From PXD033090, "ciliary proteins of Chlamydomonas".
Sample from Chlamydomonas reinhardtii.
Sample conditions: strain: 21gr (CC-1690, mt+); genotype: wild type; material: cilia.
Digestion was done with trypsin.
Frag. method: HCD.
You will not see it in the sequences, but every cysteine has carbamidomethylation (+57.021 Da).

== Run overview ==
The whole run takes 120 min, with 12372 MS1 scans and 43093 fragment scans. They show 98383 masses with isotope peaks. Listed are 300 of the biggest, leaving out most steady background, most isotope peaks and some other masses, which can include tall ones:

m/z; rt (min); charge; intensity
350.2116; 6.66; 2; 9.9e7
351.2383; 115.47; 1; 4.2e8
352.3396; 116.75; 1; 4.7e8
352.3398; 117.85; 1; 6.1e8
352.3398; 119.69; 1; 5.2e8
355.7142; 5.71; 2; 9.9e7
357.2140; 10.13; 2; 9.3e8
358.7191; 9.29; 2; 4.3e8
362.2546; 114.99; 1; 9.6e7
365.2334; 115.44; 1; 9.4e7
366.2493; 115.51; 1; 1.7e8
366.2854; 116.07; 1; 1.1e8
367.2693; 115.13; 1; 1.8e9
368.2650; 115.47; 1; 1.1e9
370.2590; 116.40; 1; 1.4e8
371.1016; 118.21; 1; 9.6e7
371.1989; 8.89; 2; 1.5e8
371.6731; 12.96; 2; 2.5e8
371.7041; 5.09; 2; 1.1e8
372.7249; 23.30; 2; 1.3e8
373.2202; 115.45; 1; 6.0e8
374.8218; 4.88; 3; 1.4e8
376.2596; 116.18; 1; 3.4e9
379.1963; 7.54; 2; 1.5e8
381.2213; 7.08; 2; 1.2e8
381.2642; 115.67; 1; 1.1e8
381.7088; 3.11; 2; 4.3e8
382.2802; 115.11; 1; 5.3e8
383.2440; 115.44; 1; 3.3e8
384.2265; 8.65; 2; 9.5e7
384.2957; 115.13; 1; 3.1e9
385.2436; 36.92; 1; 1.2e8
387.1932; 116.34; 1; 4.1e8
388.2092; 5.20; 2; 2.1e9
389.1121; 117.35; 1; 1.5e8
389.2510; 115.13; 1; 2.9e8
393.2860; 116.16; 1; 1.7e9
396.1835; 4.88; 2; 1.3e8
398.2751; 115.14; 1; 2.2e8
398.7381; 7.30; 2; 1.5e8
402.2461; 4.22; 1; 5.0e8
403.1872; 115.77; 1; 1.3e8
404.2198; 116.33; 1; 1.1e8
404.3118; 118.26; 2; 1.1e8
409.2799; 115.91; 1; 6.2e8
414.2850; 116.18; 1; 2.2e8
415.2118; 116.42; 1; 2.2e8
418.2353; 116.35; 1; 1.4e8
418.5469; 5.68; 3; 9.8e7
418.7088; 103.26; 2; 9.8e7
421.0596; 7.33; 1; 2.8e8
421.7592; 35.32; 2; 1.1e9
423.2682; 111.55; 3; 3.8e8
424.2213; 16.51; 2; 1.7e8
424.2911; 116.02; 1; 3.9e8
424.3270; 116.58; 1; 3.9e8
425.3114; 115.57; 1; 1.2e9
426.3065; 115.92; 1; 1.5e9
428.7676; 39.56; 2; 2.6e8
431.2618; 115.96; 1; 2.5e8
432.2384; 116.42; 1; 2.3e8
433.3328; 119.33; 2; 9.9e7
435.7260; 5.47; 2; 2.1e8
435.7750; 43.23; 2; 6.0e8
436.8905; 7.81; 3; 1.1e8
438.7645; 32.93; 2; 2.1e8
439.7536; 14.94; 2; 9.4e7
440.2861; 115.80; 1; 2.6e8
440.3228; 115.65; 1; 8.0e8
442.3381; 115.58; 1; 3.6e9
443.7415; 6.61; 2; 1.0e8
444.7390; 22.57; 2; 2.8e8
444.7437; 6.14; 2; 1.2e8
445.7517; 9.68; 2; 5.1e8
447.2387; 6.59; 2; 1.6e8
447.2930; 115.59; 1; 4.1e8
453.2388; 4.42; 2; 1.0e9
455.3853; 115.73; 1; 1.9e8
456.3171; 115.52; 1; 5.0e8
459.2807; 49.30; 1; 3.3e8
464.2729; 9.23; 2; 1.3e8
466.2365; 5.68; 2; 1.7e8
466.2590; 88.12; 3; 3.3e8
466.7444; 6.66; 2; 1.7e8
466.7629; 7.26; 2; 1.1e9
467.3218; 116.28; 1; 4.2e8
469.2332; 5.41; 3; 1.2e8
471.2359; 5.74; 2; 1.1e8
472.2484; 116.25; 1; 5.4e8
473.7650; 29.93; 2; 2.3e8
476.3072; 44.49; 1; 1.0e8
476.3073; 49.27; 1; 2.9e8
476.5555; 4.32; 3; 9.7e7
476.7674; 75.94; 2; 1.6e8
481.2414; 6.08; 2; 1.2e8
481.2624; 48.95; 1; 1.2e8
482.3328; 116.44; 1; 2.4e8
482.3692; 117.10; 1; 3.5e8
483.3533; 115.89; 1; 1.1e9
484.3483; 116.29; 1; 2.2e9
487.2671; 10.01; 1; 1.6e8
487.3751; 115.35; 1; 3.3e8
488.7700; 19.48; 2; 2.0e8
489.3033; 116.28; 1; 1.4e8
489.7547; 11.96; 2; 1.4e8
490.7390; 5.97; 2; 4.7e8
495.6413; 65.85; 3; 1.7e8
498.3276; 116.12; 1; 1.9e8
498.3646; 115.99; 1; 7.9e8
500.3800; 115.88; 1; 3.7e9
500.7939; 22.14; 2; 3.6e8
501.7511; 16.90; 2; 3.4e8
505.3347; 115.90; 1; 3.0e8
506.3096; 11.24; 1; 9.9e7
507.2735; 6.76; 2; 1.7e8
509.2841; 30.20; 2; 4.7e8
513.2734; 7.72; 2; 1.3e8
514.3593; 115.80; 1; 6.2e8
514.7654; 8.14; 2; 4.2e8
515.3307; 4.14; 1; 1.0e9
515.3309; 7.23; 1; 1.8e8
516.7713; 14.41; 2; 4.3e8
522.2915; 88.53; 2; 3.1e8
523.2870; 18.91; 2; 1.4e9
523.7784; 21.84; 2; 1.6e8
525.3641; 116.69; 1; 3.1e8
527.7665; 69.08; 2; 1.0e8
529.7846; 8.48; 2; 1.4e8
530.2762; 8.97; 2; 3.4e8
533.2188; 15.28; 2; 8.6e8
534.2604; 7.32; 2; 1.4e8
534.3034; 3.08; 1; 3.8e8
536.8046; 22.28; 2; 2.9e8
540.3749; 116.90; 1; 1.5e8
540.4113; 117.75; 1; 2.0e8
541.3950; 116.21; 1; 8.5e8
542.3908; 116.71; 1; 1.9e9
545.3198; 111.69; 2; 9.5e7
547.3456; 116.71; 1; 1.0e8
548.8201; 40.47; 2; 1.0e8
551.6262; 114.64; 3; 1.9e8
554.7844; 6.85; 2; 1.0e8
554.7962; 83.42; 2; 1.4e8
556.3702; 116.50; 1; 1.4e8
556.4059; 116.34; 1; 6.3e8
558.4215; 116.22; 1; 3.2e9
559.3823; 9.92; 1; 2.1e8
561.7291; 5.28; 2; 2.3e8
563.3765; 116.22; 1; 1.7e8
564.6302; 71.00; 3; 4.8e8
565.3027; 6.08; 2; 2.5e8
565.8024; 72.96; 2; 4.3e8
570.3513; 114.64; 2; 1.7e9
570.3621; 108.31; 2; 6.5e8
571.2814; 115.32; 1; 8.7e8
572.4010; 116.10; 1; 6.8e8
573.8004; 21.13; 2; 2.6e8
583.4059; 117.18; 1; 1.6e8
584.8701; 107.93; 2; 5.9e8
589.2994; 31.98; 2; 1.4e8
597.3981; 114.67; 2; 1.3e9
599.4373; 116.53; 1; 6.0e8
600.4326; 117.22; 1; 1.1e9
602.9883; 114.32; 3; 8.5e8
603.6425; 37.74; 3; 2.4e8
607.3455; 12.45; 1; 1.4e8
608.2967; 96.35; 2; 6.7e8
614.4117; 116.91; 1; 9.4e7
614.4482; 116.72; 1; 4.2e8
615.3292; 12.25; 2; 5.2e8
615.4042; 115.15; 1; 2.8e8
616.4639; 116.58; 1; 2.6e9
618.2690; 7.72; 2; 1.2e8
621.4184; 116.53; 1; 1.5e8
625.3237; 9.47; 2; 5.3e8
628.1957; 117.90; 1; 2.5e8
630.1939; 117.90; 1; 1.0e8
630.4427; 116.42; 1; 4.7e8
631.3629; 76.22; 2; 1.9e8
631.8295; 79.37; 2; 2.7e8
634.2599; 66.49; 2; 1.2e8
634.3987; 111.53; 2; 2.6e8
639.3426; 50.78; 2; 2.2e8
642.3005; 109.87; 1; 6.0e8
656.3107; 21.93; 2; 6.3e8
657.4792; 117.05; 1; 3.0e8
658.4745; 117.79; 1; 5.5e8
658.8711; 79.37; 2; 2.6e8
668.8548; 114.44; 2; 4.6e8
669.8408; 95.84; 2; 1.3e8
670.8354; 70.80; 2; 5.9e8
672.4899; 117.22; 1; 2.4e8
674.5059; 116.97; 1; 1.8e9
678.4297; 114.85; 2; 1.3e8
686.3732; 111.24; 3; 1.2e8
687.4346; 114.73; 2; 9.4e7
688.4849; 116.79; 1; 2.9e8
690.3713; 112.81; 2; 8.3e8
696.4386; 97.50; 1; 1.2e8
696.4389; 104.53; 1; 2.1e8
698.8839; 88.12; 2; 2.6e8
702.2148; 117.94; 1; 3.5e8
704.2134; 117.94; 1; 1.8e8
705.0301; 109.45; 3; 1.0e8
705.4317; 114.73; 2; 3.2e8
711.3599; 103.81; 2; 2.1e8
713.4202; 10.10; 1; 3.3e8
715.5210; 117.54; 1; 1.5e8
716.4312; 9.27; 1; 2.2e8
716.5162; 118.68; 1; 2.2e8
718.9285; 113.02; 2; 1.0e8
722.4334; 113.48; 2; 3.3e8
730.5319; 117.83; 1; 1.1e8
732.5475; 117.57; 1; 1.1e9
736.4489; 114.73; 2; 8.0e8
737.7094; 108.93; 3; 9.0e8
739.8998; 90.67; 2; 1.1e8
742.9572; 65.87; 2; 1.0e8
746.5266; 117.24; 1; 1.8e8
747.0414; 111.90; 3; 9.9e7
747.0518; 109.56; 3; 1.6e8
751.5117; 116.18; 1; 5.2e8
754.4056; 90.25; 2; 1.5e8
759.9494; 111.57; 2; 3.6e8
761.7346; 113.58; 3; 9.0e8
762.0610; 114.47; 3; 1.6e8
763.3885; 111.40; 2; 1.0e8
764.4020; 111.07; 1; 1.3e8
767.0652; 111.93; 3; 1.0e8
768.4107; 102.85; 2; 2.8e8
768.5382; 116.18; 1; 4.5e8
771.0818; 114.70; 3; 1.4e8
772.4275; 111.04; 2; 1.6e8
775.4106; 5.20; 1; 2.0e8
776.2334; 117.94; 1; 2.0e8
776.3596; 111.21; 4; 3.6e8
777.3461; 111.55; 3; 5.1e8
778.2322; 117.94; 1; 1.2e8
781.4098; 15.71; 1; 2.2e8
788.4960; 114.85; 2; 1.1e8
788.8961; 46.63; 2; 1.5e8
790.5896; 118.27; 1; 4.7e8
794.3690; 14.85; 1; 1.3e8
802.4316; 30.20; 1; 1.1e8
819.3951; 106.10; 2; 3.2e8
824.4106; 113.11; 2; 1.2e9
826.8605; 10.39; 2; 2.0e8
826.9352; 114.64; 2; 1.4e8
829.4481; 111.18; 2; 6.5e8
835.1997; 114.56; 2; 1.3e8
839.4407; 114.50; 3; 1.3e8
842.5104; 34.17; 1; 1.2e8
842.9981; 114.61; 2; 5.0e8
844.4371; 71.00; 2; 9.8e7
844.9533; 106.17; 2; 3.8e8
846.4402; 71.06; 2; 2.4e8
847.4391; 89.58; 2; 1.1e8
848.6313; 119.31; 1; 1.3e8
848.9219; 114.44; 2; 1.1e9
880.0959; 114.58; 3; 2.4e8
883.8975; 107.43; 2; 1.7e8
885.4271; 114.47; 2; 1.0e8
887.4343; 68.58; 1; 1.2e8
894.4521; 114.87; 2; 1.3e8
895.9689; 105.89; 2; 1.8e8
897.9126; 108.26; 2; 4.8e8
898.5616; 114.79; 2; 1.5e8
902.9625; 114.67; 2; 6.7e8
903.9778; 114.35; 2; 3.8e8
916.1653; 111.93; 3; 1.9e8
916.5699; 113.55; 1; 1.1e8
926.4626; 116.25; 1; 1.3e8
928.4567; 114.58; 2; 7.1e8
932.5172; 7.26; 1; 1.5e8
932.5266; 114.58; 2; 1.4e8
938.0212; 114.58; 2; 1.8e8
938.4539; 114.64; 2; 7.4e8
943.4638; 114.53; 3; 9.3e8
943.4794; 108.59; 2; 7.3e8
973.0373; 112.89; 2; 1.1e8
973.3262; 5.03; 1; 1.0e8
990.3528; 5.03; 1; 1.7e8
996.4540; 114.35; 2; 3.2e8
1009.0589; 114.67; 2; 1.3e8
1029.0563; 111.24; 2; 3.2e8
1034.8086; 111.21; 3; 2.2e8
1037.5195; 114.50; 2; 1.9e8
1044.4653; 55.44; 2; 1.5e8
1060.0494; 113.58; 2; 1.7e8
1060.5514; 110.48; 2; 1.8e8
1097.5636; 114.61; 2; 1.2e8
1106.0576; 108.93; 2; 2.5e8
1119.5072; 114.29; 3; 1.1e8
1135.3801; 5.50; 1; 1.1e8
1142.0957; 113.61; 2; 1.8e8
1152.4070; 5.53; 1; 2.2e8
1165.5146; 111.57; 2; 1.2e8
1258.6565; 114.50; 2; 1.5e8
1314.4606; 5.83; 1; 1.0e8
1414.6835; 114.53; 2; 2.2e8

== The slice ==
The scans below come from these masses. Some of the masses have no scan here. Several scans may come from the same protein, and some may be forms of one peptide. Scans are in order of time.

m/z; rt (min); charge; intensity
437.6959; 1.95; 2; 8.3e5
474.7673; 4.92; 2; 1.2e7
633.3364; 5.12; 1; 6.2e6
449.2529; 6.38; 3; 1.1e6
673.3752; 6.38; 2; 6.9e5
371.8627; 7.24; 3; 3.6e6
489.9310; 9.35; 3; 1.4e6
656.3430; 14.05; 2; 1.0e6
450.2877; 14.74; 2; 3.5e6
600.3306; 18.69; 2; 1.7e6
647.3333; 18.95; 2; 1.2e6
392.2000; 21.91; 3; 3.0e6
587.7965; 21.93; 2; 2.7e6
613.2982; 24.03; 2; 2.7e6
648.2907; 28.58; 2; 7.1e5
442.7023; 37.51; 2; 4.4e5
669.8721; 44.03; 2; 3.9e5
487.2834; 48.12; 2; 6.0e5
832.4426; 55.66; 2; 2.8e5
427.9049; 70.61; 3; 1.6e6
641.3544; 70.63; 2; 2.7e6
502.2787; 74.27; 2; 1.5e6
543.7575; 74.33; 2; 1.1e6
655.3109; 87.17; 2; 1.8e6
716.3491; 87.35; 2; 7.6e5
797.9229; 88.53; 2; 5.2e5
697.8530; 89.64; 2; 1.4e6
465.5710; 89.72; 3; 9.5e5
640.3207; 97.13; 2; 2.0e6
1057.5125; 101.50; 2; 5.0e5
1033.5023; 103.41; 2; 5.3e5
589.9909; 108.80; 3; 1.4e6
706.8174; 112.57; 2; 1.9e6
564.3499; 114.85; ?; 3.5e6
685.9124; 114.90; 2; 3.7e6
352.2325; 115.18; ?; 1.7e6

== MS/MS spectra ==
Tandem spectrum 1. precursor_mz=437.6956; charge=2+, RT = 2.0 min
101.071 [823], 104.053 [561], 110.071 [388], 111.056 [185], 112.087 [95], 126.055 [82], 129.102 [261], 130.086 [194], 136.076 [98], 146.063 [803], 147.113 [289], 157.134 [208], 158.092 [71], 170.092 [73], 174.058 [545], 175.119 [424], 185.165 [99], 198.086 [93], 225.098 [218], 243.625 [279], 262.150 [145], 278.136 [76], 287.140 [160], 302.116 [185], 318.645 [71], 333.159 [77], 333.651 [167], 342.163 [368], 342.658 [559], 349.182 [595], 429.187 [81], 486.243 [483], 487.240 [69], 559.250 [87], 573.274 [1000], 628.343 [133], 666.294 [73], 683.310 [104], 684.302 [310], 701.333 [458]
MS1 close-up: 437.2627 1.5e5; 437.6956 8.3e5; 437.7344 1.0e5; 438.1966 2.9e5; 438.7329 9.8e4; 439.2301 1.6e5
Top candidate: (ac)-MQSHSSR - very high, 99%
Ions assigned:
101.071 → immonium Q
104.053 → immonium M
110.071 → immonium H
112.087 → immonium R-17
146.063 → a1
158.092 → y1-17
174.058 → b1
175.119 → y1
225.098 → internal SH
243.625 → y4(2+)
262.150 → y2
278.136 → y5-18(2+)
287.140 → y5(2+)
302.116 → b2
342.163 → y6-18(2+)
342.658 → y6-17(2+)
349.182 → y3
429.187 → precursor-17(2+)
486.243 → y4
573.274 → y5
684.302 → y6-17
701.333 → y6

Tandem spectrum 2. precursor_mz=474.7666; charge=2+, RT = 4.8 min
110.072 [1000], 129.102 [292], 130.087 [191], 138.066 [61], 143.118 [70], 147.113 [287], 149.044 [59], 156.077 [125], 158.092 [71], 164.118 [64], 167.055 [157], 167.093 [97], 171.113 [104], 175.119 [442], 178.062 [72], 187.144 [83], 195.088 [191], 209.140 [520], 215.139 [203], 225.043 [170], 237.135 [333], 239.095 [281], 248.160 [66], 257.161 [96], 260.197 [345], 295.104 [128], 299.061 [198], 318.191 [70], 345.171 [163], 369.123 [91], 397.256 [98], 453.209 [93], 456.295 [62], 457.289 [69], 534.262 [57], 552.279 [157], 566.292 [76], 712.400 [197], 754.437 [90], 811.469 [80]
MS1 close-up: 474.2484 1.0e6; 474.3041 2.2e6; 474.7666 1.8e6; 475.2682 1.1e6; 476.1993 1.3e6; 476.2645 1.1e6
Top candidate: HVVSEHLK - very high, 99%
Ions assigned:
110.072 → immonium H
129.102 → y1-18
130.087 → y1-17
147.113 → y1
209.140 → a2
237.135 → b2
260.197 → y2
318.191 → b3-18
345.171 → b6(2+)
397.256 → y3
453.209 → internal VSEH
534.262 → b5-18
552.279 → b5
712.400 → y6
811.469 → y7

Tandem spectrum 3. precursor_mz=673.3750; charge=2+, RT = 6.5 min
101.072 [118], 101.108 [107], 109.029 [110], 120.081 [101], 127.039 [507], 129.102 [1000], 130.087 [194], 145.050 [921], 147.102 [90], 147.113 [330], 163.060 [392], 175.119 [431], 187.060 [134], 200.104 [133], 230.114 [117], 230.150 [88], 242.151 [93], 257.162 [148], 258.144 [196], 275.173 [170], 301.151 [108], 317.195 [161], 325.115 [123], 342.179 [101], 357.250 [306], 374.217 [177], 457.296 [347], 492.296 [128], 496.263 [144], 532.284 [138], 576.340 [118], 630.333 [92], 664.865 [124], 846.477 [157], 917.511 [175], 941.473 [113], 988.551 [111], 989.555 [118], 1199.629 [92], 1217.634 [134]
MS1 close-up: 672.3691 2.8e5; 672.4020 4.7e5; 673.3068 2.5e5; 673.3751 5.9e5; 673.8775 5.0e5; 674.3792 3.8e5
Top candidate: KTQAAAQATSLQK - very high, 99%
Ions assigned:
101.072 → immonium Q
101.108 → a1
129.102 → y1-18
130.087 → y1-17
147.113 → y1
230.150 → b2
257.162 → y2-18
258.144 → y2-17
275.173 → y2
301.151 → internal TQA
342.179 → internal QAAA
576.340 → y5
664.865 → precursor-17(2+)
846.477 → y8
917.511 → y9
941.473 → b10-17
988.551 → y10
989.555 → y10 M+1
1199.629 → b12

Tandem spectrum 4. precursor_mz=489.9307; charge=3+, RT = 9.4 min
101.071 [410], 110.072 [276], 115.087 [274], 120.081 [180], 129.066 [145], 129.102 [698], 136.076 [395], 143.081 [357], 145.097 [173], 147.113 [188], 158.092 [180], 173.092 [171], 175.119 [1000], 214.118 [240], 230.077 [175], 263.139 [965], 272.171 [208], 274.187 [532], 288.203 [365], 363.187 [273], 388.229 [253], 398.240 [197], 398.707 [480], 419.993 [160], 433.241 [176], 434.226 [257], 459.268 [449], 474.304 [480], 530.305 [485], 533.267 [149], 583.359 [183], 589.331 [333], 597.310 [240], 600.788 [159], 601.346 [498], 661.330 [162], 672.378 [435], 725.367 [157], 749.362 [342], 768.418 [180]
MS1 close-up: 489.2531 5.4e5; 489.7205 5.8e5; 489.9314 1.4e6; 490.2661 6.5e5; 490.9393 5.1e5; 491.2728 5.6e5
Top candidate: RPGTGQQAAAAAAAAR - very high, 99%
Ions assigned:
101.071 → immonium Q
158.092 → y1-17
175.119 → y1
214.118 → internal AAA
363.187 → b7(2+)
388.229 → y4
398.707 → b8(2+)
434.226 → b9(2+)
459.268 → y5
530.305 → y6
597.310 → b6
601.346 → y7
672.378 → y8
725.367 → b7

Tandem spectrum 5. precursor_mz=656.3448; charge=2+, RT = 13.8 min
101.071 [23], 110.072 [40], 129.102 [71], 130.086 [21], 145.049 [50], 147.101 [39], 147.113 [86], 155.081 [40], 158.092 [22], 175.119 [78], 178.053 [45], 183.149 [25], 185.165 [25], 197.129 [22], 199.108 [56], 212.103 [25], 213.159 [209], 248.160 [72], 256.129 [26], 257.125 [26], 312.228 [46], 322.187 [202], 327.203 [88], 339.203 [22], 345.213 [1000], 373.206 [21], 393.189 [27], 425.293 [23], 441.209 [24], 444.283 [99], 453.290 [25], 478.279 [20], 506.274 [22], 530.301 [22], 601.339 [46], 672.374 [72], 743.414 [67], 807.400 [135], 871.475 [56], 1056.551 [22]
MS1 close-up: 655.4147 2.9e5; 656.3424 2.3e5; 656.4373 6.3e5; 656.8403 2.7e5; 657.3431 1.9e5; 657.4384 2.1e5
Relative to scan 4, this peptide measures about 156.10 Da lighter. The peaks in common include scan 4's y1, y6, y7 and y8. Moved by the same mass: that scan's b6 to 441.209 (b5 here).
Top candidate: PGTGQQAAAAAAAAR - very high, 99%
Ions assigned:
101.071 → immonium Q
155.081 → b2
158.092 → y1-17
175.119 → y1
256.129 → b3
441.209 → b5
530.301 → y6
601.339 → y7
672.374 → y8
743.414 → y9
871.475 → y10
1056.551 → y12

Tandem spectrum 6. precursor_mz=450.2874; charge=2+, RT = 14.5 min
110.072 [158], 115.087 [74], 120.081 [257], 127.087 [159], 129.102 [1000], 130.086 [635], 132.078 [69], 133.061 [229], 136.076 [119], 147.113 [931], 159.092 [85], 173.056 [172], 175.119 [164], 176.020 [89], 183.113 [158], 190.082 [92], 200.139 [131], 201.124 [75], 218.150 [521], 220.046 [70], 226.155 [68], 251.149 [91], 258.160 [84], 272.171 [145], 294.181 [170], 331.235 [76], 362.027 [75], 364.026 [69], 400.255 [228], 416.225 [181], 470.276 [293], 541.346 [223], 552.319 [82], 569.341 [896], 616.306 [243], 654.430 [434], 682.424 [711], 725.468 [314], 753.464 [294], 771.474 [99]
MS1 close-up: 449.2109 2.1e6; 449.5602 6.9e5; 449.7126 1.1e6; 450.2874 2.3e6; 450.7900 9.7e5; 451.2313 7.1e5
Top candidate: RLEAVLAK - very high, 98%
Ions assigned:
129.102 → y1-18
130.086 → y1-17
147.113 → y1
200.139 → y2-18
201.124 → y2-17
218.150 → y2
331.235 → y3
470.276 → b4
541.346 → a5
552.319 → b5-17
569.341 → b5
654.430 → a6
682.424 → b6
725.468 → a7
753.464 → b7

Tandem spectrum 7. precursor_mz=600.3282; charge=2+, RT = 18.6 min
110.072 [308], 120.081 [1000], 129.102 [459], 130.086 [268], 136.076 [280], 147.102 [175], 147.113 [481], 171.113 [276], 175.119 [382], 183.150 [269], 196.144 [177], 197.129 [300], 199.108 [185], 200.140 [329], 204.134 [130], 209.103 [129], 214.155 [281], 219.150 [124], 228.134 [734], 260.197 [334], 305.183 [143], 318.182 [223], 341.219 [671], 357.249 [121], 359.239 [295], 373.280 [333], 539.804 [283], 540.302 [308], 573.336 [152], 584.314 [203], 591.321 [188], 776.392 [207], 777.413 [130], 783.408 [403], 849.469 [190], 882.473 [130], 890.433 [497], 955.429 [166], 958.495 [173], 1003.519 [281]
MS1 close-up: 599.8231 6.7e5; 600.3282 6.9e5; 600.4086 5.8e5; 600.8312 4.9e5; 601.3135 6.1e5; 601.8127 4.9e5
Top candidate: LGFVAQHAATGK - high, 90%
Ions assigned:
110.072 → immonium H
120.081 → immonium F
129.102 → y1-18
130.086 → y1-17
147.113 → y1
171.113 → b2
204.134 → y2
305.183 → y3
318.182 → b3
584.314 → y6
591.321 → precursor-18(2+)
783.408 → y8
882.473 → y9

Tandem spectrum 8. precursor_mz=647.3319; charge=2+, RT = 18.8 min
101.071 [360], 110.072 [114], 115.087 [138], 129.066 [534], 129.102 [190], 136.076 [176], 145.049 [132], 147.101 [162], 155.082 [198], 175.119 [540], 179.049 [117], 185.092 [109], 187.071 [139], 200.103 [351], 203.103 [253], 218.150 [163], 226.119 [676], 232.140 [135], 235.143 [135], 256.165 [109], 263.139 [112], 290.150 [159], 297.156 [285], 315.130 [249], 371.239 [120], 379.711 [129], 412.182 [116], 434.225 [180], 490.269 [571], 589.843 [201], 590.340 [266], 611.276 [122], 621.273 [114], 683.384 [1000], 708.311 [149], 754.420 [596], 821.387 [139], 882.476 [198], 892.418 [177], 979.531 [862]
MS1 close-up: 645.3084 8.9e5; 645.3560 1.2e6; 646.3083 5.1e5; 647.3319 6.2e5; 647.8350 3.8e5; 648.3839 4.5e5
Top candidate: GAADPQAPNTPVR - very high, 99%
Ions assigned:
101.071 → a2
129.066 → b2
175.119 → y1
187.071 → internal AD
200.103 → b3
226.119 → internal PQ
297.156 → internal PQA
315.130 → b4
371.239 → y3
412.182 → b5
490.269 → y9(2+)
611.276 → b7
683.384 → y6
754.420 → y7
882.476 → y8
979.531 → y9

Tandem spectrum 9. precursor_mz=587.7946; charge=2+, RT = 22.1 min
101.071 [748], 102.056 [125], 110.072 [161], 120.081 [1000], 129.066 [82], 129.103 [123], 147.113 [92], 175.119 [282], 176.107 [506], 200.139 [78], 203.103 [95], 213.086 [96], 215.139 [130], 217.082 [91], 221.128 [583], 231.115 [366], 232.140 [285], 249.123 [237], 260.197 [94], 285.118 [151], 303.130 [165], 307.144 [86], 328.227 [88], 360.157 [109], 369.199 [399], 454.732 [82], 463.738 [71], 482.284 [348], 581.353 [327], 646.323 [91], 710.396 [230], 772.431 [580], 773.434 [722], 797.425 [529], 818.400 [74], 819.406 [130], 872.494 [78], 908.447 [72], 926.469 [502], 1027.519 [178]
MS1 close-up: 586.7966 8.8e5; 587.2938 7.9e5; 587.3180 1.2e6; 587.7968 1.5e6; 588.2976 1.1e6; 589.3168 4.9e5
Top candidate: FTESEVIHGR - high, 90%
Ions assigned:
102.056 → immonium E
110.072 → immonium H
120.081 → immonium F
175.119 → y1
217.082 → internal ES
221.128 → a2
231.115 → b2-18
232.140 → y2
249.123 → b2
360.157 → b3-18
369.199 → y3
454.732 → y8-18(2+)
463.738 → y8(2+)
482.284 → y4
581.353 → y5
710.396 → y6
797.425 → y7
926.469 → y8
1027.519 → y9

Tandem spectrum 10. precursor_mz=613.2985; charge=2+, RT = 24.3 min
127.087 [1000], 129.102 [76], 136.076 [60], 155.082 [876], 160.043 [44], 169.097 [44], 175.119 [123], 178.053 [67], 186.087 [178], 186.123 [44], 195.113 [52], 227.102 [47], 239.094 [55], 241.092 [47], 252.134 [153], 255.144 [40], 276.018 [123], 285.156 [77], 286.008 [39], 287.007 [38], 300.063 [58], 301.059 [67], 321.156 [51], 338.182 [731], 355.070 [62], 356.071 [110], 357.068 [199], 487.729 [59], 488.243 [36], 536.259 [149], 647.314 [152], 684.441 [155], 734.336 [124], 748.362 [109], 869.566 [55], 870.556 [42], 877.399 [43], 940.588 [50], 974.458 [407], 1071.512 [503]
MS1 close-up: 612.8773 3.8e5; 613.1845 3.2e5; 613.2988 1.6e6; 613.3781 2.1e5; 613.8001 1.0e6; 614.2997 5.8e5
Top candidate: GPPPETPPDYR - very high, 99%
Ions assigned:
127.087 → a2
136.076 → immonium Y
155.082 → b2
175.119 → y1
195.113 → internal PP
227.102 → internal PE
252.134 → b3
321.156 → y2-17
338.182 → y2
487.729 → y8(2+)
536.259 → y9(2+)
647.314 → y5
748.362 → y6
877.399 → y7
974.458 → y8
1071.512 → y9

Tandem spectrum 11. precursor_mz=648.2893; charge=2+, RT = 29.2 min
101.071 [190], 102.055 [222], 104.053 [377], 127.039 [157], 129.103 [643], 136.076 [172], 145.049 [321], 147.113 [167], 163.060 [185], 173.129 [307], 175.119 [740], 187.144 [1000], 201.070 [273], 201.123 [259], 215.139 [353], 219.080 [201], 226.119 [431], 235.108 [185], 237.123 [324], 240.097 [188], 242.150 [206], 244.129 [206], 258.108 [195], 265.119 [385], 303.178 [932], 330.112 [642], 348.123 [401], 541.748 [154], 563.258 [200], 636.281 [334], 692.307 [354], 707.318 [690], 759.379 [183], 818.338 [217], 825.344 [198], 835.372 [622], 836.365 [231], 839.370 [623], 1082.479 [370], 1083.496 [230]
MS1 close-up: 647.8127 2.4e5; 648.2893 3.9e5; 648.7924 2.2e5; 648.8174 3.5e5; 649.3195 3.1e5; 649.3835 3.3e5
Top candidate: MSEIQASMDQR - very high, 99%
Ions assigned:
101.071 → immonium Q
102.055 → immonium E
104.053 → immonium M
175.119 → y1
201.070 → b2-18
219.080 → b2
303.178 → y2
330.112 → b3-18
348.123 → b3
636.281 → y5
707.318 → y6
818.338 → y7-17
835.372 → y7

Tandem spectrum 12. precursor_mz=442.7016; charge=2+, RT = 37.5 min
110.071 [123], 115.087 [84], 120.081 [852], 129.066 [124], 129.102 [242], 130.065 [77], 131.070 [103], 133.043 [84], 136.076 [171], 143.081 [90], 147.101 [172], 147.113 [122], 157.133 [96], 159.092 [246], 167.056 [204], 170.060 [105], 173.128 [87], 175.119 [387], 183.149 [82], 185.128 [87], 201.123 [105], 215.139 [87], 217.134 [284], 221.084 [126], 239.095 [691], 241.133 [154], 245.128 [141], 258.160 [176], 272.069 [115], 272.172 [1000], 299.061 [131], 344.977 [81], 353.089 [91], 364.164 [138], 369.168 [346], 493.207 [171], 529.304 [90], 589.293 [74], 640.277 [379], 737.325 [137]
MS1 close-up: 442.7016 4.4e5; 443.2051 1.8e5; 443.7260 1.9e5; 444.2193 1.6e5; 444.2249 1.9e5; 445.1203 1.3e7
Top candidate: FPFEGCK - very high, 99%
Ions assigned:
120.081 → immonium F
129.102 → y1-18
133.043 → immonium C(cam)
147.113 → y1
217.134 → a2
245.128 → b2
364.164 → y3
369.168 → y6(2+)
493.207 → y4
640.277 → y5
737.325 → y6

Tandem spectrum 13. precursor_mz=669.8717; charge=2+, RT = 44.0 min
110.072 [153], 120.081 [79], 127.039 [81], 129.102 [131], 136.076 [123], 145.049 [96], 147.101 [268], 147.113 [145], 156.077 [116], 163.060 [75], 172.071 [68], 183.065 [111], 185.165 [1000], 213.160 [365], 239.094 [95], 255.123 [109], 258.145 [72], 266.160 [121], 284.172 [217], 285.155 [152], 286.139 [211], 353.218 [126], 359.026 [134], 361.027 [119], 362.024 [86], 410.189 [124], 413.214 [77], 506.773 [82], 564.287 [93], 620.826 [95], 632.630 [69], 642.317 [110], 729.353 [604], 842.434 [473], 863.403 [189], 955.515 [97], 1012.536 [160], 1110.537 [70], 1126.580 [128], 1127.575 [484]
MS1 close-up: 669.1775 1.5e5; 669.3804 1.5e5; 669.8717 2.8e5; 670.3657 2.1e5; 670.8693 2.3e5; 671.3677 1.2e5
Top candidate: VLNGLLSTQEHK - very high, 99%
Ions assigned:
110.072 → immonium H
129.102 → y1-18
147.113 → y1
172.071 → internal NG
185.165 → a2
213.160 → b2
266.160 → y2-18
284.172 → y2
285.155 → internal LNG
413.214 → y3
506.773 → y9(2+)
642.317 → y5
729.353 → y6
842.434 → y7
955.515 → y8
1012.536 → y9
1126.580 → y10

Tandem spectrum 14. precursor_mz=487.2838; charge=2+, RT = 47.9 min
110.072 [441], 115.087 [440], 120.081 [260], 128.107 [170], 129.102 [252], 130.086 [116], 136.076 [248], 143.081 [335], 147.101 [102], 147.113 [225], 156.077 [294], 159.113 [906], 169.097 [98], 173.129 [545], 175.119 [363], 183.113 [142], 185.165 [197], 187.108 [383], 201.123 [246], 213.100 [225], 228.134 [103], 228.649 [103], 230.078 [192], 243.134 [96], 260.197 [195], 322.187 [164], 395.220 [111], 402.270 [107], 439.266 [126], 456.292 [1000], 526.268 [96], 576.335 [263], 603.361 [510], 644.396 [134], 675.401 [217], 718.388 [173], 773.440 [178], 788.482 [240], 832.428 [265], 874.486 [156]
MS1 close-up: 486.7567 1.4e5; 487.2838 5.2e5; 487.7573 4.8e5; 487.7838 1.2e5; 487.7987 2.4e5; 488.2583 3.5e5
Top candidate: VTELEAALK - very high, 99%
Ions assigned:
129.102 → y1-18
130.086 → y1-17
147.113 → y1
173.129 → a2
183.113 → b2-18
201.123 → b2
260.197 → y2
402.270 → y4
644.396 → y6
773.440 → y7
874.486 → y8

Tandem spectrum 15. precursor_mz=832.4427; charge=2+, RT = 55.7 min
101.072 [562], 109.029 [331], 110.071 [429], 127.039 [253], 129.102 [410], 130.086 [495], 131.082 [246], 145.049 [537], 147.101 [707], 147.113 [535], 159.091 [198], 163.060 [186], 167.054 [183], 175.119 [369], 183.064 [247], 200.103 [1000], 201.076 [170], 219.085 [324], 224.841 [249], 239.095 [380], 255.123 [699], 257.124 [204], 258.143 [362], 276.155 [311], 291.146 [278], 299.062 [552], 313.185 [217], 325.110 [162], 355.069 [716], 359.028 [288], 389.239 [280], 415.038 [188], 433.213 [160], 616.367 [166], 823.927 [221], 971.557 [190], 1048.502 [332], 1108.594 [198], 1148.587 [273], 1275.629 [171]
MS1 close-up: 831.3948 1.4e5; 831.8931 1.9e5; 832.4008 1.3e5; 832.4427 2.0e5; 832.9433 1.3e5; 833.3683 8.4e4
Top candidate: AQLQDHNLQVQLEK - very high, 99%
Ions assigned:
101.072 → immonium Q
110.071 → immonium H
129.102 → y1-18
130.086 → y1-17
147.113 → y1
200.103 → b2
258.143 → y2-18
276.155 → y2
313.185 → b3
389.239 → y3
616.367 → y5
823.927 → precursor-17(2+)
971.557 → y8
1048.502 → b9
1108.594 → y9
1275.629 → b11

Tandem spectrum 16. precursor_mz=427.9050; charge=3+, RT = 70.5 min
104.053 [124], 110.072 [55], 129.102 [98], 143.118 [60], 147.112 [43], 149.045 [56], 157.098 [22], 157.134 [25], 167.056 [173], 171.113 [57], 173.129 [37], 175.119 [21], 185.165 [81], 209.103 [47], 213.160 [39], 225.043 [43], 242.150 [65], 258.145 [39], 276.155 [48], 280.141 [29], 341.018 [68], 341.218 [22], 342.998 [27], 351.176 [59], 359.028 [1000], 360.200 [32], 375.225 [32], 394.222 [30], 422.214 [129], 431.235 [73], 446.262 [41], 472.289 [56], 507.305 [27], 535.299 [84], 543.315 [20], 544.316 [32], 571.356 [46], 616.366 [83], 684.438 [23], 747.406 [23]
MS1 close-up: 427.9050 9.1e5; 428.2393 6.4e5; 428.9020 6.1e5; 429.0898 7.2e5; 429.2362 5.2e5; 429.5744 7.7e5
Top candidate: HAAAALMGLAVEK - very high, 99%
Ions assigned:
104.053 → immonium M
110.072 → immonium H
129.102 → y1-18
147.112 → y1
209.103 → b2
242.150 → internal GLA
258.145 → y2-18
276.155 → y2
280.141 → b3
341.218 → internal GLAV
351.176 → b4
375.225 → y3
394.222 → a5
422.214 → b5
446.262 → y4
507.305 → a6
535.299 → b6
616.366 → y6
747.406 → y7

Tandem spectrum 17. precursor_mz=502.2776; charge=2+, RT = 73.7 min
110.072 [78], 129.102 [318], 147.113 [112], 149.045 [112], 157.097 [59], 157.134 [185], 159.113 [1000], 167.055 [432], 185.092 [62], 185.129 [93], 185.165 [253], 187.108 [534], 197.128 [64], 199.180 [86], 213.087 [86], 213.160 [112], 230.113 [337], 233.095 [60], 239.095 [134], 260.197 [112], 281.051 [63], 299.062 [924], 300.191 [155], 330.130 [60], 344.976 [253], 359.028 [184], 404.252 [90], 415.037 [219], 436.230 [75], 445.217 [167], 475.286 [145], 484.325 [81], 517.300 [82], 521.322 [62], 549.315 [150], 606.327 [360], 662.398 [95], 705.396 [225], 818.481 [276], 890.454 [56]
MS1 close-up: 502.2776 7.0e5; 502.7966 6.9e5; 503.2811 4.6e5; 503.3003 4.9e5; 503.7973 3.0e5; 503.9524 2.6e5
Top candidate: LADDVMVLK - high, 90%
Ions assigned:
129.102 → y1-18
147.113 → y1
157.134 → a2
185.129 → b2
260.197 → y2
890.454 → y8
Apparently also in the isolation window: SVLVMAGSLK/2 at m/z 502.80, with b2 187.108, b3 300.191, y4 404.252, y5 475.286, y6 606.327, y7 705.396, y8 818.481

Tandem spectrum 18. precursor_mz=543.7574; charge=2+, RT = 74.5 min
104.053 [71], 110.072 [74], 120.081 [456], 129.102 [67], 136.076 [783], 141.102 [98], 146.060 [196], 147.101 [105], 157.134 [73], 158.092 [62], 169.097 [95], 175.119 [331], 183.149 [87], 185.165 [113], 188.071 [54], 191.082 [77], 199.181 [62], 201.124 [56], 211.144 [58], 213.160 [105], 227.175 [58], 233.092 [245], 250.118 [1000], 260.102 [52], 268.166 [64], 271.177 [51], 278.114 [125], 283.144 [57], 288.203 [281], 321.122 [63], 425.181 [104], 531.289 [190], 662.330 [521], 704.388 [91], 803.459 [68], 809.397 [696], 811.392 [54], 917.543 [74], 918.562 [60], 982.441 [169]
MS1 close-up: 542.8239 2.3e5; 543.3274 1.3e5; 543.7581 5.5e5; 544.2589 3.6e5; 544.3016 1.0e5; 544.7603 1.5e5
Top candidate: NYFMNELR - very high, 99%
Ions assigned:
104.053 → immonium M
120.081 → immonium F
136.076 → immonium Y
158.092 → y1-17
175.119 → y1
250.118 → a2
260.102 → b2-18
271.177 → y2-17
278.114 → b2
288.203 → y2
425.181 → b3
531.289 → y4
662.330 → y5
809.397 → y6

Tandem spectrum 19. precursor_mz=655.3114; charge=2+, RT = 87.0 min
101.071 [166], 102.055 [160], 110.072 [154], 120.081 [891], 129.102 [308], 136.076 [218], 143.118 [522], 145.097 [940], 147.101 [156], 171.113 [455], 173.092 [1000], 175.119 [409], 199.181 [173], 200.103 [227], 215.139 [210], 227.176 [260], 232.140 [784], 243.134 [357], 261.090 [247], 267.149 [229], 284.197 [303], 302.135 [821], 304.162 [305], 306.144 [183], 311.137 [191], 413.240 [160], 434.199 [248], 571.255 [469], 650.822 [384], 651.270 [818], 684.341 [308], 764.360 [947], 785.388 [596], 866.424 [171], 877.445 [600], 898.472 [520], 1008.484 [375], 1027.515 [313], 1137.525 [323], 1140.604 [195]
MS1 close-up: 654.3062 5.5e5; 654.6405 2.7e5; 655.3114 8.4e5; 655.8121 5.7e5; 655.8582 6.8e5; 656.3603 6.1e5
Top candidate: TAEMLLSMEER - very high, 99%
Ions assigned:
102.055 → immonium E
145.097 → a2
173.092 → b2
175.119 → y1
199.181 → internal LL-28
227.176 → internal LL
261.090 → internal EM
302.135 → b3
304.162 → y2
651.270 → y5
764.360 → y6
877.445 → y7
1008.484 → y8
1137.525 → y9
Apparently also in the isolation window: GILELTLHSDGR/2 at m/z 655.86, with b2 171.113, y2 232.140, b3 284.197, b4 413.240, y4 434.199, y5 571.255, y6 684.341, y7 785.388, y8 898.472, y9 1027.515, y10 1140.604

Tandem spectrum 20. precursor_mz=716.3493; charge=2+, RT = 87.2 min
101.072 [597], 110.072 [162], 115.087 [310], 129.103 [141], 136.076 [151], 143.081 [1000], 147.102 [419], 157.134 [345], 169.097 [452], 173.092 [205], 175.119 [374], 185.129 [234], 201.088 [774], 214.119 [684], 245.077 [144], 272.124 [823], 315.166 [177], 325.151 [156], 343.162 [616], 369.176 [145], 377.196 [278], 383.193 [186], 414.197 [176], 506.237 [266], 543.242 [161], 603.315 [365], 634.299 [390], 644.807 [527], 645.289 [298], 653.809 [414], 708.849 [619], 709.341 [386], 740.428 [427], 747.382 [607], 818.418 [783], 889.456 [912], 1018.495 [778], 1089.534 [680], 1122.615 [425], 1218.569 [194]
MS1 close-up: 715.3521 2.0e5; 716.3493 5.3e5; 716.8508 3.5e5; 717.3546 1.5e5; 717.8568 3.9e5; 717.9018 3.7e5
Top candidate: AAAEAEAALQEAMR - very high, 99%
Ions assigned:
101.072 → immonium Q
115.087 → a2
143.081 → b2
157.134 → internal AL-28
173.092 → internal AE-28
175.119 → y1
185.129 → internal AL
201.088 → internal AE
214.119 → b3
272.124 → internal AAE
315.166 → a4
325.151 → b4-18
343.162 → b4
377.196 → y3
414.197 → b5
506.237 → y4
543.242 → b6
634.299 → y5
747.382 → y6
818.418 → y7
889.456 → y8
1018.495 → y9
1089.534 → y10
1218.569 → y11

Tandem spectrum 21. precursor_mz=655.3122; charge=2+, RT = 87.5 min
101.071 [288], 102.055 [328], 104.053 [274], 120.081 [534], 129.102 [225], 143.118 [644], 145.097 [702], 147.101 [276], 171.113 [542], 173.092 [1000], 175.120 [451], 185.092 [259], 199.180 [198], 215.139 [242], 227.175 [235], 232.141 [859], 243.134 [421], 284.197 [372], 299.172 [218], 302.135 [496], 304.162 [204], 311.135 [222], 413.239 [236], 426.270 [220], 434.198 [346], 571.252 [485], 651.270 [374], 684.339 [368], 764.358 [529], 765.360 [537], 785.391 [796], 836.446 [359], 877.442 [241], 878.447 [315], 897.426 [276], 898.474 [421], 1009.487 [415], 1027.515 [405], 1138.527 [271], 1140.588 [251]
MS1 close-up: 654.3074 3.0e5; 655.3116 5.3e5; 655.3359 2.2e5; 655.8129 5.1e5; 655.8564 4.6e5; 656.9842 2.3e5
Same precursor as scan 19. Shared peaks include scan 19's b2, b3, y1, y2, y5, y6 and y7.
Top candidate: TAEMLLSMEER - very high, 99%
Ions assigned:
102.055 → immonium E
104.053 → immonium M
145.097 → a2
173.092 → b2
175.120 → y1
302.135 → b3
304.162 → y2
651.270 → y5
764.358 → y6
877.442 → y7
Apparently also in the isolation window: GILELTLHSDGR/2 at m/z 655.86, with b2 171.113, y2 232.141, b3 284.197, b4 413.239, y4 434.198, y6 684.339, y7 785.391, y8 898.474, y9 1027.515

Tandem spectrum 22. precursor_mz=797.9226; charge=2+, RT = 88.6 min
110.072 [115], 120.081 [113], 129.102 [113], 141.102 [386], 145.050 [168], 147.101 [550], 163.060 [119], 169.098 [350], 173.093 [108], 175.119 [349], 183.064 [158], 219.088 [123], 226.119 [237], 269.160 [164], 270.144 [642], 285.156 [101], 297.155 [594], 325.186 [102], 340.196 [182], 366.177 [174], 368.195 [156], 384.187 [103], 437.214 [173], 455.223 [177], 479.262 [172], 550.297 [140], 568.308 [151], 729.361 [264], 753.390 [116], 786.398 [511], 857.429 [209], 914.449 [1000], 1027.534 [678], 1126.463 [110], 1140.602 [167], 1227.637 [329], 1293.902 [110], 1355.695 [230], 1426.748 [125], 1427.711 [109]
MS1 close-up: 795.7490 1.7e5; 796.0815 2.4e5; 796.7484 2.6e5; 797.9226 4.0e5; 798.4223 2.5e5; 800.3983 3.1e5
Top candidate: APAGASIIGAGPPGTAMR - very high, 99%
Ions assigned:
141.102 → a2
169.098 → b2
173.093 → internal TA
175.119 → y1
226.119 → internal PAG
269.160 → a4
297.155 → b4
340.196 → a5
368.195 → b5
384.187 → internal PAGAS
437.214 → b6-18
455.223 → b6
550.297 → b7-18
568.308 → b7
729.361 → y7
753.390 → y17-18(2+)
786.398 → y8
857.429 → y9
914.449 → y10
1027.534 → y11
1140.602 → y12
1227.637 → y13
1355.695 → y15
1426.748 → y16

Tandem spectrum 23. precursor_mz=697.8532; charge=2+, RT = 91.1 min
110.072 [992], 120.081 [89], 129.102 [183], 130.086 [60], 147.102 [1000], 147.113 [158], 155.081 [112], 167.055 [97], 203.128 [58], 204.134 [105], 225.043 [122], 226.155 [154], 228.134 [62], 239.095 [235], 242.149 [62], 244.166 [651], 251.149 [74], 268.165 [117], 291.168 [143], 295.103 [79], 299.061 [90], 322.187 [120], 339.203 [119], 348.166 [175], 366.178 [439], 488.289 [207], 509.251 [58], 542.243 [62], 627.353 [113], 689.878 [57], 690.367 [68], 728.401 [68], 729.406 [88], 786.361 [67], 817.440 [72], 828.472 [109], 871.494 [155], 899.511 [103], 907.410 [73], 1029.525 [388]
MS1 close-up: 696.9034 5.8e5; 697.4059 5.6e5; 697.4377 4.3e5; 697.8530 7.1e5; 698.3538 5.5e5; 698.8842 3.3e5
Top candidate: DLHPDLSEPFPK - high, 90%
Ions assigned:
110.072 → immonium H
120.081 → immonium F
129.102 → y1-18
130.086 → y1-17
147.113 → y1
226.155 → y2-18
244.166 → y2
251.149 → internal LH
348.166 → b3-18
366.178 → b3
488.289 → y4
542.243 → internal PDLSE
817.440 → y7
907.410 → b8
1029.525 → y9

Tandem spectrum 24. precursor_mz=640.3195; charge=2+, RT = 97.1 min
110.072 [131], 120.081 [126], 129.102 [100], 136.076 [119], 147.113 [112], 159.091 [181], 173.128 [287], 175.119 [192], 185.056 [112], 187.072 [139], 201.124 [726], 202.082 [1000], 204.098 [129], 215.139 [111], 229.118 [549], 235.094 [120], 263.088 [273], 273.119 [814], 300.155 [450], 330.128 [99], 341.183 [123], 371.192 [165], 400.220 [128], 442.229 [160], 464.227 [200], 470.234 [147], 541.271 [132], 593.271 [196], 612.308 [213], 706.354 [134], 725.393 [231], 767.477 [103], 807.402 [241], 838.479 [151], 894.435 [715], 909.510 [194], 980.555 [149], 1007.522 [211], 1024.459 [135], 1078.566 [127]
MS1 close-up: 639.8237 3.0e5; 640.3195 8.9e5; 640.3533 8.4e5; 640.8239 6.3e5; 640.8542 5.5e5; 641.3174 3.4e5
Top candidate: SNALSTLEGMTR - very high, 99%
Ions assigned:
173.128 → internal LS-28
175.119 → y1
185.056 → b2-17
187.072 → internal EG
201.124 → internal LS
202.082 → b2
215.139 → internal TL
273.119 → b3
300.155 → internal LEG
464.227 → y4
593.271 → y5
706.354 → y6
807.402 → y7
894.435 → y8
1007.522 → y9

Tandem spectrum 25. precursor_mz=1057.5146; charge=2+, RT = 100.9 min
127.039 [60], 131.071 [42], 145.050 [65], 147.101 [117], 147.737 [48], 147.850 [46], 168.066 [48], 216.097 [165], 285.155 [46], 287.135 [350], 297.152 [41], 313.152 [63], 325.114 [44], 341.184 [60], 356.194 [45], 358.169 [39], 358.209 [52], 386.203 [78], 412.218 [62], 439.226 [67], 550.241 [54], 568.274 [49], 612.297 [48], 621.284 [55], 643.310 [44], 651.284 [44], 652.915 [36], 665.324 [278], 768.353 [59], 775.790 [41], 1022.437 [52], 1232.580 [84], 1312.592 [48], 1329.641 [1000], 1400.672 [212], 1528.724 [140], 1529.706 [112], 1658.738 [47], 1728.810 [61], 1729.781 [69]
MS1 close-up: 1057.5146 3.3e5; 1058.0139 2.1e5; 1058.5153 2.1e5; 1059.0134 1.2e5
Top candidate: TNAVAEGAAPPLCQLASQCR - very high, 99%
Ions assigned:
216.097 → b2
285.155 → internal NAV
287.135 → b3
356.194 → internal NAVA
358.209 → a4
386.203 → b4
439.226 → b5-18
550.241 → y4
568.274 → b6-18
621.284 → y5
643.310 → b7
665.324 → y11(2+)
768.353 → b9-17
1022.437 → y8
1232.580 → y10
1312.592 → y11-17
1329.641 → y11
1400.672 → y12
1528.724 → y14
1728.810 → y16

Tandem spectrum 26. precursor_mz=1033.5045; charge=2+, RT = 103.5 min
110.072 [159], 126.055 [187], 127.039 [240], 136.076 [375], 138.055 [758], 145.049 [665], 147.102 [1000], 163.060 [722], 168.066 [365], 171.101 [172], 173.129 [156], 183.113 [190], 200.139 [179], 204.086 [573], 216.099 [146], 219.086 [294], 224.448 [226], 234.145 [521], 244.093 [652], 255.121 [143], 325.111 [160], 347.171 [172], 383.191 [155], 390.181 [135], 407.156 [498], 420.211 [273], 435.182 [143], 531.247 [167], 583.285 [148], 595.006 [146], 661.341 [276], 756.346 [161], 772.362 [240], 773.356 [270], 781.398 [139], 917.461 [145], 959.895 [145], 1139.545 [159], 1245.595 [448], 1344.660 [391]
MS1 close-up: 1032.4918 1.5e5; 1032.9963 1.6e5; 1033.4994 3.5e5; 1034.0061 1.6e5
Top candidate: NEYTTLVAEQQQLQADSK - high, 90%
Ions assigned:
136.076 → immonium Y
216.099 → a2
234.145 → y2
244.093 → b2
407.156 → b3
420.211 → y4
531.247 → y5-17
661.341 → y6
917.461 → y8
1245.595 → y11
1344.660 → y12

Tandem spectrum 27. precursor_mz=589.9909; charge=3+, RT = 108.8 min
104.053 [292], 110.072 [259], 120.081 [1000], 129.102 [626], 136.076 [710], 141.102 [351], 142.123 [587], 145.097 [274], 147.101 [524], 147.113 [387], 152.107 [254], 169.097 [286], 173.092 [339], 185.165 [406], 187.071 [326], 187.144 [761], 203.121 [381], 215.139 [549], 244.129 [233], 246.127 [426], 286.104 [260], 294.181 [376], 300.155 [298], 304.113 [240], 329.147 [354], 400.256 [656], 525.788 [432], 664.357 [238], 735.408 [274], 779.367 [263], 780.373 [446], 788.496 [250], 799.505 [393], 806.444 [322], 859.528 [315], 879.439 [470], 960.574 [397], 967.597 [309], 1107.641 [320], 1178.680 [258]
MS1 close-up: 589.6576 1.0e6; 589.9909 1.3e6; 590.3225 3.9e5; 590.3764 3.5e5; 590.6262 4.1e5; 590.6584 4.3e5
Top candidate: LTSDTAAFTASIEALKK via the M+1 peak - high, 90%
Ions assigned:
120.081 → immonium F
129.102 → y1-18
147.113 → y1
187.144 → a2
215.139 → b2
244.129 → internal TAA
286.104 → internal TSD-18
304.113 → internal TSD
788.496 → y7
859.528 → y8
960.574 → y9
1107.641 → y10
1178.680 → y11

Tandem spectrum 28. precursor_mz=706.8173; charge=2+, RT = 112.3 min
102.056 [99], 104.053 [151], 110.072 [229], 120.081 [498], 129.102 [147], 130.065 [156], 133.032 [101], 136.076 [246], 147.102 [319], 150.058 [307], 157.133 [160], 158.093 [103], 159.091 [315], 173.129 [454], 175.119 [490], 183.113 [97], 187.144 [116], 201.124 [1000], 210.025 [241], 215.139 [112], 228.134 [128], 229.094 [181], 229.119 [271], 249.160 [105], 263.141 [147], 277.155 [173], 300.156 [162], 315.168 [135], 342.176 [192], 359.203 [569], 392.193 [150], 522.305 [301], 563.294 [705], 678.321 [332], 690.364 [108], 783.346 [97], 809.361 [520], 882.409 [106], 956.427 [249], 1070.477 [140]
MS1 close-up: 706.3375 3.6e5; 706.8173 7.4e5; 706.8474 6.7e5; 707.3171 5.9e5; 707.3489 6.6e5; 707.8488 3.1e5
Top candidate: DLNNFMDGFPSR - very high, 99%
Ions assigned:
104.053 → immonium M
120.081 → immonium F
158.093 → y1-17
175.119 → y1
201.124 → a2
228.134 → internal LN
229.094 → internal NN
229.119 → b2
315.168 → a3
342.176 → y3-17
359.203 → y3
563.294 → y5
678.321 → y6
809.361 → y7
956.427 → y8
1070.477 → y9

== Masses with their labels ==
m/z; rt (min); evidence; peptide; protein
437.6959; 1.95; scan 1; (ac)-MQSHSSR; RSP8
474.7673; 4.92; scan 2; HVVSEHLK; RSP8
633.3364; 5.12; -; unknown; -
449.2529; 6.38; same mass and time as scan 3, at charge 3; KTQAAAQATSLQK; Uncharacterized protein (A0A2K3DT34)
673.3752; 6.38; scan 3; KTQAAAQATSLQK; Uncharacterized protein (A0A2K3DT34)
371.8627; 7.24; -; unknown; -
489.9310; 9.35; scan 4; RPGTGQQAAAAAAAAR; IFT74
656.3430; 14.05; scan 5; PGTGQQAAAAAAAAR; IFT74
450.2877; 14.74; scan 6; RLEAVLAK; Uncharacterized protein (A0A2K3DT34)
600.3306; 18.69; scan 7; LGFVAQHAATGK; CAB6A
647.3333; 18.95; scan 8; GAADPQAPNTPVR; Uncharacterized protein (A0A2K3DT34)
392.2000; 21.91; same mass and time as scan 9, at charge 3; FTESEVIHGR; CAB6A
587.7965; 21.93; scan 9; FTESEVIHGR; CAB6A
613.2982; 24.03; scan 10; GPPPETPPDYR; RSP8
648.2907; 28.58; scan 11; MSEIQASMDQR; IFT74
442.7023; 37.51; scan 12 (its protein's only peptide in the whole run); FPFEGCK; C-type lectin domain-containing protein (A0A2K3DW02) (rests on one peptide)
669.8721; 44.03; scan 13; VLNGLLSTQEHK; RSP8
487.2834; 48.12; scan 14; VTELEAALK; Uncharacterized protein (A0A2K3DT34)
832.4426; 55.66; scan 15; AQLQDHNLQVQLEK; IFT74
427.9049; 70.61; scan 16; HAAAALMGLAVEK; RSP8
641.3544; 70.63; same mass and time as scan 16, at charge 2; HAAAALMGLAVEK; RSP8
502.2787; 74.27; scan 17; LADDVMVLK; Uncharacterized protein (A0A2K3DT34)
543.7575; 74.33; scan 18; NYFMNELR; IFT74
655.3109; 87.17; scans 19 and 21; TAEMLLSMEER; RSP8
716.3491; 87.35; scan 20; AAAEAEAALQEAMR; Uncharacterized protein (A0A2K3DT34)
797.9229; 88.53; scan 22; APAGASIIGAGPPGTAMR; IFT74
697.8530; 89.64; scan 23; DLHPDLSEPFPK; RSP8
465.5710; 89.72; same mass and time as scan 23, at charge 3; DLHPDLSEPFPK; RSP8
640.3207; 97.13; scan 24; SNALSTLEGMTR; RSP8
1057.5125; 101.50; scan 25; TNAVAEGAAPPLCQLASQCR; RSP8
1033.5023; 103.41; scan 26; NEYTTLVAEQQQLQADSK; IFT74
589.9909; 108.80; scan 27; LTSDTAAFTASIEALKK via the M+1 peak; Uncharacterized protein (A0A2K3DT34)
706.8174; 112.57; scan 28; DLNNFMDGFPSR; IFT74
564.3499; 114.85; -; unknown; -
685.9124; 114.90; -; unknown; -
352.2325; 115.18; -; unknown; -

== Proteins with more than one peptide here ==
- Scans 1, 2, 10, 13, 16, 19, 21, 23, 24 and 25: 9 peptides of Radial spike protein 8 (RSP8, Q27YU6). These scans cover residues 1-27, 66-97, 188-199, 281-293, 338-348 and 355-365 of its 378 residues.
- Scans 3, 6, 8, 14, 17, 20 and 27: 7 peptides of Uncharacterized protein (CHLRE_05g239500v5, A0A2K3DT34). These scans cover residues 2-14, 167-175, 194-201, 290-302, 350-366, 443-456 and 661-669 of its 704 residues.
- Scans 4, 5, 11, 15, 18, 22, 26 and 28: 8 peptides of Intraflagellar transport protein 74 (IFT74, Q6RCE1). These scans cover residues 47-64, 87-102, 137-144, 250-260, 270-287, 414-425 and 577-590 of its 641 residues.
- Scans 7 and 9: 2 peptides of Chlorophyll a-b binding protein, chloroplastic (CAB6A, Q9FVE3). These scans cover residues 74-83 and 189-200 of its 239 residues.